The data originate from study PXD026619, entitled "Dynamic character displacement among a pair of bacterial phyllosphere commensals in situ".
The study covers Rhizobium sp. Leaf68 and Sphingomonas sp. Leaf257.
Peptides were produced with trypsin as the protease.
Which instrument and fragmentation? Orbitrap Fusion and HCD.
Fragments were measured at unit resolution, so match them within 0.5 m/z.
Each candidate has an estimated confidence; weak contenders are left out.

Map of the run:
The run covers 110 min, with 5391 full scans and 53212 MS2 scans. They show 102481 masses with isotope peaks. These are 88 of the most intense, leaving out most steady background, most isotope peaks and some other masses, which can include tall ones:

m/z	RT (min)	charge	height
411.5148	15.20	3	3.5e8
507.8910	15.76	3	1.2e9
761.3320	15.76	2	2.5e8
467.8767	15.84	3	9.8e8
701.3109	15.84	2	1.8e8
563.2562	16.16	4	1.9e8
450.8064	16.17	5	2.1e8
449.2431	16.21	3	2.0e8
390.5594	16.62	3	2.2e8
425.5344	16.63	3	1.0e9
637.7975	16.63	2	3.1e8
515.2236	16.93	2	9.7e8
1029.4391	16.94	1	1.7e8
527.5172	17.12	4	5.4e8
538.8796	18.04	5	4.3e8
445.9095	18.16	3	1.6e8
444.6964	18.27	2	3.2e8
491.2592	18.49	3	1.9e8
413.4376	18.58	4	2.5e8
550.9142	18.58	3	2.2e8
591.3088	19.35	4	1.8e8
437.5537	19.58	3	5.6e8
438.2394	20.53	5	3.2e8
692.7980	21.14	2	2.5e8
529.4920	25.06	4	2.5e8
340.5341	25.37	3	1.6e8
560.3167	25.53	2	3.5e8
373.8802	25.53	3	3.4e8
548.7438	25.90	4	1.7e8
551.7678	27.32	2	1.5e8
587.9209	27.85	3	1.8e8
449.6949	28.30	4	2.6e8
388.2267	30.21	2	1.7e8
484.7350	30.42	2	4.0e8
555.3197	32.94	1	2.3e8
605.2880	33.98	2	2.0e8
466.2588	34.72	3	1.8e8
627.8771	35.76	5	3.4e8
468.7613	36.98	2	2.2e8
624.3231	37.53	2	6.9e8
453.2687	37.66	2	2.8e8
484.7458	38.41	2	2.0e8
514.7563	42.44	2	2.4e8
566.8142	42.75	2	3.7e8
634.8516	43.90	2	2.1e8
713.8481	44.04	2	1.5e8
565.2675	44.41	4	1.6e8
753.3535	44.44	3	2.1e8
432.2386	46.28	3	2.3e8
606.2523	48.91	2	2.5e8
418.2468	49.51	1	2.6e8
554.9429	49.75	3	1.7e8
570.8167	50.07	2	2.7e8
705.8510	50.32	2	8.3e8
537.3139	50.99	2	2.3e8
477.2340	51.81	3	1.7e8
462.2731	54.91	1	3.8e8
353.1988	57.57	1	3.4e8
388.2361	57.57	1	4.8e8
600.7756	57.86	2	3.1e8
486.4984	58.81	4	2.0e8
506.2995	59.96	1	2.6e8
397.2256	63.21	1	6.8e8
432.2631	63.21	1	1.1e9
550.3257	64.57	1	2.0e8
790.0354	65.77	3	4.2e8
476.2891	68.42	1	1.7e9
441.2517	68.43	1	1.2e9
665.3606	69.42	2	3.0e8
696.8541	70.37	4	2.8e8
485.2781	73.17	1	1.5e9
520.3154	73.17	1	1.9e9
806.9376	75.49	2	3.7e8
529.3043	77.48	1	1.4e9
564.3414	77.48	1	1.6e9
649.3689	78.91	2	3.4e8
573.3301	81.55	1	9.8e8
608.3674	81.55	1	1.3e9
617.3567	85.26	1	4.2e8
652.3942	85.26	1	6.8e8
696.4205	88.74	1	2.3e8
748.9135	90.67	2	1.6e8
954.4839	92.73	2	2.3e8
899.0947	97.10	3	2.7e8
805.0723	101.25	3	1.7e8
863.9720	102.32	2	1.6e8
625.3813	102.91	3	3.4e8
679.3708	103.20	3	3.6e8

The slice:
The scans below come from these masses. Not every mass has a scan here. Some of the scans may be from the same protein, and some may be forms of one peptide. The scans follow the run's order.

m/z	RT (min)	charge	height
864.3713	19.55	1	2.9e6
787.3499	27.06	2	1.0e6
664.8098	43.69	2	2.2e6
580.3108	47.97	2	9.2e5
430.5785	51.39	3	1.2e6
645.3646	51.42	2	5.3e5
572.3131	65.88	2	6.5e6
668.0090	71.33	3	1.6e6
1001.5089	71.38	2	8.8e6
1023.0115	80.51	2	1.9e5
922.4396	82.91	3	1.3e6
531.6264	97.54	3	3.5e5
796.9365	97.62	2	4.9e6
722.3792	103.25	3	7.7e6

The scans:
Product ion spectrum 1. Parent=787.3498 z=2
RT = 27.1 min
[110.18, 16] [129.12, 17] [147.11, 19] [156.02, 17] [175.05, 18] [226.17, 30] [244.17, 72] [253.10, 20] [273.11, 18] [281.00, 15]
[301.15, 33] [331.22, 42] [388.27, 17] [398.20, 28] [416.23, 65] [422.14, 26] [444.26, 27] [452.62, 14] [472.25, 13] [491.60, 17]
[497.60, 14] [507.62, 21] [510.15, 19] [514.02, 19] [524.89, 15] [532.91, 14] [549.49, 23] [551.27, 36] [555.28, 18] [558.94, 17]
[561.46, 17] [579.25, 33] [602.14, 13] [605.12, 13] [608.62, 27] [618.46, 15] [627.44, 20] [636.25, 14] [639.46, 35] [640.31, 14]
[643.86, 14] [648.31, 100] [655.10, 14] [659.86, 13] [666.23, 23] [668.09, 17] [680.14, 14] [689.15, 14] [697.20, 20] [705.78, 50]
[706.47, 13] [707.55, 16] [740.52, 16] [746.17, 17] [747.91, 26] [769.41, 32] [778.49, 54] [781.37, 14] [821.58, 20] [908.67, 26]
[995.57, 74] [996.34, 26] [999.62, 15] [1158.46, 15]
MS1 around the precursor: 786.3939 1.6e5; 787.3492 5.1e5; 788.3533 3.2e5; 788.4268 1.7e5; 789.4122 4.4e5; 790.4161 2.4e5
Best hit: YDHYSSGQSAFSPK
Confidence: confident
Peak assignments:
- 147.11: y1
- 244.17: y2
- 331.22: y3
- 549.49: y5
- 636.25: y6
- 821.58: y8
- 995.57: y10
- 1158.46: y11
- 705.78: y13²⁺
- 416.23: b3
- 579.25: b4
- 666.23: b5
- 129.12: y1-H2O
- 226.17: y2-H2O
- 639.46: y12-H2O²⁺
- 398.20: b3-H2O
- 388.27: a3
- 551.27: a4
- 648.31: b5-H2O or y12²⁺
- 778.49: parent-H2O²⁺
- 110.18: Imm-H

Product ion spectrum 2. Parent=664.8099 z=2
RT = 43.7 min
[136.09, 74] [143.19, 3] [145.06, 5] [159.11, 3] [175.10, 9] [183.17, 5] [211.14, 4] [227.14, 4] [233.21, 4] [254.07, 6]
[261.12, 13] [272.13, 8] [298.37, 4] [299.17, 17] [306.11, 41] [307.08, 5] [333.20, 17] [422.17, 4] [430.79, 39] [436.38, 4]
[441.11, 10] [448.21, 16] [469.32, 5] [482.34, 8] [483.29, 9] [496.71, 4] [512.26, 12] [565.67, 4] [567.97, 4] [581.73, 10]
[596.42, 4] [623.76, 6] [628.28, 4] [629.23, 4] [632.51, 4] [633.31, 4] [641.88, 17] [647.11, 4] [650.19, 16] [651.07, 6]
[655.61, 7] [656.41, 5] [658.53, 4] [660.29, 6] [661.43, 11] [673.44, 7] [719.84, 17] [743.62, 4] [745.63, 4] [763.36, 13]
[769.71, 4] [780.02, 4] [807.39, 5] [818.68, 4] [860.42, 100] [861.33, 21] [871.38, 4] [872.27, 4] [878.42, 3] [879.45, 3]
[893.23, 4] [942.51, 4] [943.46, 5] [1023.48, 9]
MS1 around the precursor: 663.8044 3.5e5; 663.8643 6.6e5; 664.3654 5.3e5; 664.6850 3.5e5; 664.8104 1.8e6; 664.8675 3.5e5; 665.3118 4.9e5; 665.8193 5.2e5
Best hit: AAYYPLSDDGTR
Confidence: confident
Peak assignments:
- 175.10: y1
- 333.20: y3
- 448.21: y4
- 650.19: y6
- 763.36: y7
- 860.42: y8
- 430.79: y8²⁺
- 1023.48: y9
- 512.26: y9²⁺
- 143.19: b2
- 306.11: b3
- 469.32: b4
- 633.31: y6-NH3
- 661.43: b6-H2O
- 136.09: Imm-Y
- 651.07: y6 13C
- 861.33: y8 13C

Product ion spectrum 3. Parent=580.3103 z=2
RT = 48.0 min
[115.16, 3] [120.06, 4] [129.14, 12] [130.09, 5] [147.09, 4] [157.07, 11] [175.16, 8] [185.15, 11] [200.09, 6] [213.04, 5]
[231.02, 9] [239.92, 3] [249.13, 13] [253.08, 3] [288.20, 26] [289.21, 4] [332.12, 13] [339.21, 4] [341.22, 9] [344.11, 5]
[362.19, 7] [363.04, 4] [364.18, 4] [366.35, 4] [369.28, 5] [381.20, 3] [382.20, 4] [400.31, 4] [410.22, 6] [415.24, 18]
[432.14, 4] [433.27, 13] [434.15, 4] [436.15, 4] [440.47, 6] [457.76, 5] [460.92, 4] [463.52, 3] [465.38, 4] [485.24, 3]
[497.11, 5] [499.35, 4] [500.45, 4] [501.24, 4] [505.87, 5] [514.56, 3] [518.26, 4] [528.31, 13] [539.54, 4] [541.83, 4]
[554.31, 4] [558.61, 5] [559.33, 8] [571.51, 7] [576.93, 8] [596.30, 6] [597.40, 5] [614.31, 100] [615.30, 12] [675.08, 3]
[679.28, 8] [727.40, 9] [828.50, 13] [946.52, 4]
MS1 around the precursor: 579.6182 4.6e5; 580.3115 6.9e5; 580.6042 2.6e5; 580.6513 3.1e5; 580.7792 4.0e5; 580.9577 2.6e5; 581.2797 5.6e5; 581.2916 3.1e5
Best hit: AIM[Oxidation]TLPGGDLR
Confidence: confident
Peak assignments:
- 175.16: y1
- 288.20: y2
- 614.31: y6
- 727.40: y7
- 364.18: y7²⁺
- 828.50: y8
- 185.15: b2
- 332.12: b3
- 433.27: b4
- 499.35: y5-H2O
- 596.30: y6-H2O
- 415.24: b4-H2O
- 528.31: b5-H2O
- 518.26: a5
- 157.07: y1-H2O or a2
- 434.15: b4 13C
- 615.30: y6 13C

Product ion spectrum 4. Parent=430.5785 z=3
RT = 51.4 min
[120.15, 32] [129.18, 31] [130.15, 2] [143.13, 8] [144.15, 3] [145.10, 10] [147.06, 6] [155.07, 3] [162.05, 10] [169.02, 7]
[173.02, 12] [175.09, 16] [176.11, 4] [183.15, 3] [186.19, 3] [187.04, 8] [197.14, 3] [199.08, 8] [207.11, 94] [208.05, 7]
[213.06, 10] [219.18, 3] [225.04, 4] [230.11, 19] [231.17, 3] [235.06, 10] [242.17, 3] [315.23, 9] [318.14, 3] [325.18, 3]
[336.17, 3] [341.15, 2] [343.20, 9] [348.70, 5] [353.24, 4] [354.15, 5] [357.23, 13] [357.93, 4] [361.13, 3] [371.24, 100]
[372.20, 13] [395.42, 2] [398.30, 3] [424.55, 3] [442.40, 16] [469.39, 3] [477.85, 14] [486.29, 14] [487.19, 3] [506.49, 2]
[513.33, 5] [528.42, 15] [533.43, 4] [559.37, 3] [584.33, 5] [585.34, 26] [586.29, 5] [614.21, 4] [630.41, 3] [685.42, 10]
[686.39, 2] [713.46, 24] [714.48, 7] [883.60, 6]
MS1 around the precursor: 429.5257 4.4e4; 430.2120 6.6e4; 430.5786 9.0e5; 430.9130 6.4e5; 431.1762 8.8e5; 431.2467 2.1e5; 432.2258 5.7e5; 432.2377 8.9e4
Best hit: SFTAGIKVDPVR
Confidence: confident
Peak assignments:
- 175.09: y1
- 371.24: y3
- 486.29: y4
- 585.34: y5
- 713.46: y6
- 357.23: y6²⁺
- 883.60: y8
- 442.40: y8²⁺
- 477.85: y9²⁺
- 528.42: y10²⁺
- 235.06: b2
- 336.17: b3
- 318.14: b3-H2O
- 207.11: a2
- 120.15: Imm-F
- 372.20: y3 13C
- 487.19: y4 13C
- 586.29: y5 13C
- 714.48: y6 13C

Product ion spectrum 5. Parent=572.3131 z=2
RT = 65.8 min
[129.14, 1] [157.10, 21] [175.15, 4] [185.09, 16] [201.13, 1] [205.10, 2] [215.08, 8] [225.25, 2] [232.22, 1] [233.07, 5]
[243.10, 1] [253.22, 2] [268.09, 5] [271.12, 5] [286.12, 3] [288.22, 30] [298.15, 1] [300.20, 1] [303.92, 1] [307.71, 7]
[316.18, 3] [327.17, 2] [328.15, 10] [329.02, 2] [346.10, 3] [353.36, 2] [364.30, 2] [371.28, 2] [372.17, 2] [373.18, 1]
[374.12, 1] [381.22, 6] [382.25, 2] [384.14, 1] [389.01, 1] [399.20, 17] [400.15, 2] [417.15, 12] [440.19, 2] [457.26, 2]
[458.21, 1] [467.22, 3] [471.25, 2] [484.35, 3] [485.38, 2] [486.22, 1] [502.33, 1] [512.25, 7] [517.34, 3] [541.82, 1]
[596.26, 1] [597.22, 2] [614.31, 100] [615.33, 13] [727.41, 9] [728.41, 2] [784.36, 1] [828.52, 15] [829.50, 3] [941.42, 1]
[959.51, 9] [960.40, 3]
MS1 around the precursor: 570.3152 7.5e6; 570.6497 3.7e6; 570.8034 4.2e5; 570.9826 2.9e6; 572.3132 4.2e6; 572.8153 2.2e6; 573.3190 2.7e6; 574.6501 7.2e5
Against scan 3, the neutral mass is about 15.99 Da lighter. The peaks in common include scan 3's b2, y1, y6, y7 and y8. Shifted by that mass: that scan's b3 to 316.18, b4 to 417.15.
Best hit: AIMTLPGGDLR
Confidence: confident
Peak assignments:
- 175.15: y1
- 517.34: y5
- 614.31: y6
- 307.71: y6²⁺
- 727.41: y7
- 828.52: y8
- 959.51: y9
- 185.09: b2
- 316.18: b3
- 417.15: b4
- 271.12: y2-NH3
- 597.22: y6-NH3
- 471.25: y9-H2O²⁺
- 399.20: b4-H2O
- 512.25: b5-H2O
- 157.10: a2 or y1-H2O
- 288.22: y2 or a3
- 400.15: b4-H2O 13C
- 615.33: y6 13C
- 728.41: y7 13C
- 829.50: y8 13C
- 960.40: y9 13C

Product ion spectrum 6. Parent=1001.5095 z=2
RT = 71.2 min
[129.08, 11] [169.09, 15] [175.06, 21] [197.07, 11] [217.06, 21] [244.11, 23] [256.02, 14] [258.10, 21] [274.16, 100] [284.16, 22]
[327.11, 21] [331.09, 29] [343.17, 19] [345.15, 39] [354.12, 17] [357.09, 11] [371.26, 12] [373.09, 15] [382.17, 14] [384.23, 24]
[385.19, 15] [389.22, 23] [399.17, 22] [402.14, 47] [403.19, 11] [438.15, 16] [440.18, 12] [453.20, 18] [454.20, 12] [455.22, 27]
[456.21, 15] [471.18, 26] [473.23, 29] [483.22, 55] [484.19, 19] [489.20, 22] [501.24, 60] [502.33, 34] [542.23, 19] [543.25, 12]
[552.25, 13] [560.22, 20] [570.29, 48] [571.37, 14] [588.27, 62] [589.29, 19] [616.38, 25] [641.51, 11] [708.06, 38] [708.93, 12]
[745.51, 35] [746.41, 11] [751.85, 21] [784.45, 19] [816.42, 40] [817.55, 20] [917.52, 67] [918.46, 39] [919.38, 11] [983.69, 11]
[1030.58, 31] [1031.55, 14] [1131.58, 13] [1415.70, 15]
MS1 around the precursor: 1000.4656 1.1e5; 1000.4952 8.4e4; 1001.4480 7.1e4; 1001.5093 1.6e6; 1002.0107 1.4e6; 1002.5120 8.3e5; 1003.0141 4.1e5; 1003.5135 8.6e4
Best hit: GADTGVSPVSTITAENLDVR
Confidence: confident
Peak assignments:
- 175.06: y1
- 274.16: y2
- 389.22: y3
- 502.33: y4
- 616.38: y5
- 745.51: y6
- 816.42: y7
- 917.52: y8
- 1030.58: y9
- 1131.58: y10
- 708.06: y13²⁺
- 129.08: b2
- 244.11: b3
- 345.15: b4
- 402.14: b5
- 501.24: b6
- 588.27: b7
- 784.45: b9
- 371.26: y3-H2O
- 327.11: b4-H2O
- 384.23: b5-H2O
- 483.22: b6-H2O
- 570.29: b7-H2O
- 473.23: a6
- 560.22: a7
- 403.19: b5 13C
- 484.19: b6-H2O 13C
- 571.37: b7-H2O 13C
- 589.29: b7 13C
- 746.41: y6 13C
- 817.55: y7 13C
- 918.46: y8 13C
- 1031.55: y9 13C

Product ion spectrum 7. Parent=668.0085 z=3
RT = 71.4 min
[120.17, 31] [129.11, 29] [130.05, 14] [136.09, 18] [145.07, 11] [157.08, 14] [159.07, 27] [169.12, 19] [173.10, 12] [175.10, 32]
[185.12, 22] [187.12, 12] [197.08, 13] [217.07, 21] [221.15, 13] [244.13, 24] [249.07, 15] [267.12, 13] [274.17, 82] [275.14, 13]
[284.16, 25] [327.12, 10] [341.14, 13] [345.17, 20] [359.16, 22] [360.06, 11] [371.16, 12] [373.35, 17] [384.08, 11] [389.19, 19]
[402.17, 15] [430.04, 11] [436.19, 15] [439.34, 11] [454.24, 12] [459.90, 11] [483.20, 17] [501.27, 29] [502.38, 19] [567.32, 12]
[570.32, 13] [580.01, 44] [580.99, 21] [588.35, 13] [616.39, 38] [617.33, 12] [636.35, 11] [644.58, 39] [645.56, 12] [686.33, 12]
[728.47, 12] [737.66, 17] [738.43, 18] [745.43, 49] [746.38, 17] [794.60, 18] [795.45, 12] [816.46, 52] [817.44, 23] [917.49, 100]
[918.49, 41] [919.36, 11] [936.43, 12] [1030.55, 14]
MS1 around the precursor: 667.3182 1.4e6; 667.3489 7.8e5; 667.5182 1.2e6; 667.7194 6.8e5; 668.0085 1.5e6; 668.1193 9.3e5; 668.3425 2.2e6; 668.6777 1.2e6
Same neutral mass as scan 6, at another charge and at about the same time. The peaks in common include that scan's y1, y2, y3, y5, y6, y7, y8 and y9.
Best hit: GADTGVSPVSTITAENLDVR
Confidence: confident
Peak assignments:
- 175.10: y1
- 274.17: y2
- 389.19: y3
- 616.39: y5
- 745.43: y6
- 373.35: y6²⁺
- 816.46: y7
- 917.49: y8
- 1030.55: y9
- 129.11: b2
- 244.13: b3
- 345.17: b4
- 402.17: b5
- 501.27: b6
- 588.35: b7
- 436.19: b10²⁺
- 327.12: b4-H2O
- 570.32: b7-H2O
- 617.33: y5 13C
- 746.38: y6 13C
- 817.44: y7 13C
- 918.49: y8 13C

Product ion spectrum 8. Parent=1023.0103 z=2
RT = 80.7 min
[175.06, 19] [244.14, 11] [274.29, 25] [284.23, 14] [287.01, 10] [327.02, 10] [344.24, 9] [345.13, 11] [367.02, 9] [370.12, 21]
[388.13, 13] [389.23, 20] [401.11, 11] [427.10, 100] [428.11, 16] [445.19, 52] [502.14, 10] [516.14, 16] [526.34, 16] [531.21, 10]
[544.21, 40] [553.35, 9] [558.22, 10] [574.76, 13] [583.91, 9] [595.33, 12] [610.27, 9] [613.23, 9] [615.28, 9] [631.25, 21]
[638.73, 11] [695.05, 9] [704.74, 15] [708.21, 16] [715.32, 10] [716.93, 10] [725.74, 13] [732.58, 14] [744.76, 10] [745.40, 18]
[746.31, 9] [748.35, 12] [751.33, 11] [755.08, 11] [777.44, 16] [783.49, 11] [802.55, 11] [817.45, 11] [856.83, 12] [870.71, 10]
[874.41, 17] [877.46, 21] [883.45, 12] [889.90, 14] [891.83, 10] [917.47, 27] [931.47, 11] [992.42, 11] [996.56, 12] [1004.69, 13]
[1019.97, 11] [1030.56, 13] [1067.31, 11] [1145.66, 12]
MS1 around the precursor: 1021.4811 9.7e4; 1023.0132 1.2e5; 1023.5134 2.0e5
Relative to scan 6, the neutral mass is about 43.00 Da heavier. Recurring here: scan 6's y1, y2, y3, y6, y8 and y9. Shifted by that mass: that scan's b3 to 287.01, b4 to 388.13, b5 to 445.19, b6 to 544.21, b7 to 631.25.
Best hit: [Carbamyl]-GADTGVSPVSTITAENLDVR
Confidence: probable
Peak assignments:
- 175.06: y1
- 274.29: y2
- 389.23: y3
- 745.40: y6
- 917.47: y8
- 1030.56: y9
- 287.01: b3
- 388.13: b4
- 445.19: b5
- 544.21: b6
- 631.25: b7
- 370.12: b4-H2O
- 427.10: b5-H2O
- 613.23: b7-H2O
- 428.11: b5-H2O 13C
- 746.31: y6 13C

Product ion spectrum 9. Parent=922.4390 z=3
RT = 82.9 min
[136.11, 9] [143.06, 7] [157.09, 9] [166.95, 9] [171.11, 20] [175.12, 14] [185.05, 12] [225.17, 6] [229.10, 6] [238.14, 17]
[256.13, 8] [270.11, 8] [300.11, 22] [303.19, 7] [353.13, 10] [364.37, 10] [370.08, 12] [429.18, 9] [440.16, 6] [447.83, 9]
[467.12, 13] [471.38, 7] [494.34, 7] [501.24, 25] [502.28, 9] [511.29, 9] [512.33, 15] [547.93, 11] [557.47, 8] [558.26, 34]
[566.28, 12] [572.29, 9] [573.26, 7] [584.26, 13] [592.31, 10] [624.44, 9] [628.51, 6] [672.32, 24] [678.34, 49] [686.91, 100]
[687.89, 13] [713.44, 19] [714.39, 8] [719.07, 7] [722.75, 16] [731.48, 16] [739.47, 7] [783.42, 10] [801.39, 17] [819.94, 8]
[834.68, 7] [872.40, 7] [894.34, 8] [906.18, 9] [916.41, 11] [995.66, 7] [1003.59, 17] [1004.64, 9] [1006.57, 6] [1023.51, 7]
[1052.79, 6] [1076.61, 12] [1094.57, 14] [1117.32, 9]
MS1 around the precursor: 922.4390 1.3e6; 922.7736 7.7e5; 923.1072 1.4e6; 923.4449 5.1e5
Best hit: VAVGGSIFYEAIDAPSANSDENGPTQR
Confidence: confident
Peak assignments:
- 175.12: y1
- 303.19: y2
- 501.24: y4
- 558.26: y5
- 672.32: y6
- 801.39: y7
- 916.41: y8
- 1003.59: y9
- 686.91: y13²⁺
- 722.75: y14²⁺
- 171.11: b2
- 270.11: b3
- 471.38: b6
- 584.26: b7
- 731.48: b8
- 894.34: b9
- 1023.51: b10
- 1094.57: b11
- 547.93: b11²⁺
- 157.09: y1-H2O
- 783.42: y7-H2O
- 566.28: b7-H2O
- 1076.61: b11-H2O
- 143.06: a2
- 713.44: b8-H2O or y14-H2O²⁺
- 136.11: Imm-Y
- 502.28: y4 13C
- 1004.64: y9 13C

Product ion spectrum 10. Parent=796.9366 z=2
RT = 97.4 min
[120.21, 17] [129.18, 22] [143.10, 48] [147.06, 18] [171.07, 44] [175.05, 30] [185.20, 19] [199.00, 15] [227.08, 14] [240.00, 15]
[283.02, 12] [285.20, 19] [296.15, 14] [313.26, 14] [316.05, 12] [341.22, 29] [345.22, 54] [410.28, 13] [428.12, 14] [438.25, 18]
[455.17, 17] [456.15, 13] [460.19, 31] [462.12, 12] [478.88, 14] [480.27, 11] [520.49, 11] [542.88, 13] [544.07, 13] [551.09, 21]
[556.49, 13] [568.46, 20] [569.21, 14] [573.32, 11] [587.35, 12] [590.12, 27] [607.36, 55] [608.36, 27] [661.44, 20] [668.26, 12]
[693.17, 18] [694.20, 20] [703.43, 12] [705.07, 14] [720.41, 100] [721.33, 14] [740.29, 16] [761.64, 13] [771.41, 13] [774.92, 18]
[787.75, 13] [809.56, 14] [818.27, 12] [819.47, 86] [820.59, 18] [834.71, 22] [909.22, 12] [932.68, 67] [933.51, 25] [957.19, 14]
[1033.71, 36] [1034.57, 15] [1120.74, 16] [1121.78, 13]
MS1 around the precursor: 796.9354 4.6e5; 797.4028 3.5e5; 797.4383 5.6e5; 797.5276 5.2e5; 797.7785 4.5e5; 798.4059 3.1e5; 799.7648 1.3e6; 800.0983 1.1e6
Best hit: GLSTNSTLVLFDGLR
Confidence: confident
Peak assignments:
- 175.05: y1
- 345.22: y3
- 460.19: y4
- 607.36: y5
- 720.41: y6
- 819.47: y7
- 410.28: y7²⁺
- 932.68: y8
- 1033.71: y9
- 1120.74: y10
- 171.07: b2
- 661.44: b7
- 240.00: b3-H2O
- 341.22: b4-H2O
- 455.17: b5-H2O
- 143.10: a2
- 120.21: Imm-F
- 608.36: y5 13C
- 721.33: y6 13C
- 820.59: y7 13C
- 933.51: y8 13C
- 1034.57: y9 13C
- 1121.78: y10 13C

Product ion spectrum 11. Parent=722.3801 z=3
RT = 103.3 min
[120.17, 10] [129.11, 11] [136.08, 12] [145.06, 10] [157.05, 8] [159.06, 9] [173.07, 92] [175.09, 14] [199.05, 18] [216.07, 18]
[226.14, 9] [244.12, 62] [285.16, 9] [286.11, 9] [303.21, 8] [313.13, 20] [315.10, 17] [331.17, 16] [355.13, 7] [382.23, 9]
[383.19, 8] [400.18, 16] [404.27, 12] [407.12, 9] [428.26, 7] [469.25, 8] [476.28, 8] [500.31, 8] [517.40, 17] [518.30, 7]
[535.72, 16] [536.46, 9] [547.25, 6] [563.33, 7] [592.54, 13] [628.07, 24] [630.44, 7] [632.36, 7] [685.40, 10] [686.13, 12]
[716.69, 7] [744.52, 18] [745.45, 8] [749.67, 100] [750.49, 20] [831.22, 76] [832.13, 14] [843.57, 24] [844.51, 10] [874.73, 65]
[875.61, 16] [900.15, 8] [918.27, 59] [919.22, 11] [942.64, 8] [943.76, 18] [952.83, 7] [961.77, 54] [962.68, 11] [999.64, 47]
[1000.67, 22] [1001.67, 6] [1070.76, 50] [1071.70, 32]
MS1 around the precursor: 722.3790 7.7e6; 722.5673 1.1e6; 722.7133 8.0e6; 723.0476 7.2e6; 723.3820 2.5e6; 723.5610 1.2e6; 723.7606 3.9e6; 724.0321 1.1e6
Best hit: DGASSSYGADAIAGVVNIITKR
Confidence: confident
Peak assignments:
- 175.09: y1
- 303.21: y2
- 404.27: y3
- 517.40: y4
- 630.44: y5
- 744.52: y6
- 843.57: y7
- 942.64: y8
- 999.64: y9
- 1070.76: y10
- 592.54: y11²⁺
- 628.07: y12²⁺
- 685.40: y13²⁺
- 749.67: y15²⁺
- 831.22: y16²⁺
- 874.73: y17²⁺
- 918.27: y18²⁺
- 961.77: y19²⁺
- 173.07: b2
- 244.12: b3
- 331.17: b4
- 157.05: y1-H2O
- 285.16: y2-H2O
- 226.14: b3-H2O
- 313.13: b4-H2O
- 400.18: b5-H2O
- 145.06: a2
- 216.07: a3
- 716.69: parent-H2O³⁺
- 136.08: Imm-Y
- 518.30: y4 13C
- 745.45: y6 13C
- 844.51: y7 13C
- 1000.67: y9 13C
- 1071.70: y10 13C

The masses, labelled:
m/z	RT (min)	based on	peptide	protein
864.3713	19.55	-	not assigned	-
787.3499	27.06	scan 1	YDHYSSGQSAFSPK	TonB-dependent receptor (A0ABU5LUL4)
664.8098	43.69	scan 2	AAYYPLSDDGTR	TonB-dependent receptor (A0ABU5LUL4)
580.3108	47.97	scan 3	AIM[Oxidation]TLPGGDLR	TonB-dependent receptor (A0ABU5LUL4)
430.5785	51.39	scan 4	SFTAGIKVDPVR	TonB-dependent receptor (A0ABU5LUL4)
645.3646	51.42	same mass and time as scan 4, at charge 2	SFTAGIKVDPVR	TonB-dependent receptor (A0ABU5LUL4)
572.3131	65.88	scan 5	AIMTLPGGDLR	TonB-dependent receptor (A0ABU5LUL4)
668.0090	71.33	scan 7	GADTGVSPVSTITAENLDVR	TonB-dependent receptor (A0ABU5LUL4)
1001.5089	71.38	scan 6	GADTGVSPVSTITAENLDVR	TonB-dependent receptor (A0ABU5LUL4)
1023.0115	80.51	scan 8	[Carbamyl]-GADTGVSPVSTITAENLDVR	TonB-dependent receptor (A0ABU5LUL4)
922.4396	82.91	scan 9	VAVGGSIFYEAIDAPSANSDENGPTQR	TonB-dependent receptor (A0ABU5LUL4)
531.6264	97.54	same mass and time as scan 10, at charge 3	GLSTNSTLVLFDGLR	TonB-dependent receptor (A0ABU5LUL4)
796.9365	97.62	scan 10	GLSTNSTLVLFDGLR	TonB-dependent receptor (A0ABU5LUL4)
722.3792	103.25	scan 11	DGASSSYGADAIAGVVNIITKR	TonB-dependent receptor (A0ABU5LUL4)

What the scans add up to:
- Scans 1, 2, 3, 4, 5, 6, 7, 8, 9, 10 and 11: 8 peptides of TonB-dependent receptor (N4G62_16455, A0ABU5LUL4, Sphingomonas sanguinis). These scans cover residues 70-89, 130-156, 177-198, 580-617, 655-668 and 765-776 of its 1023 residues.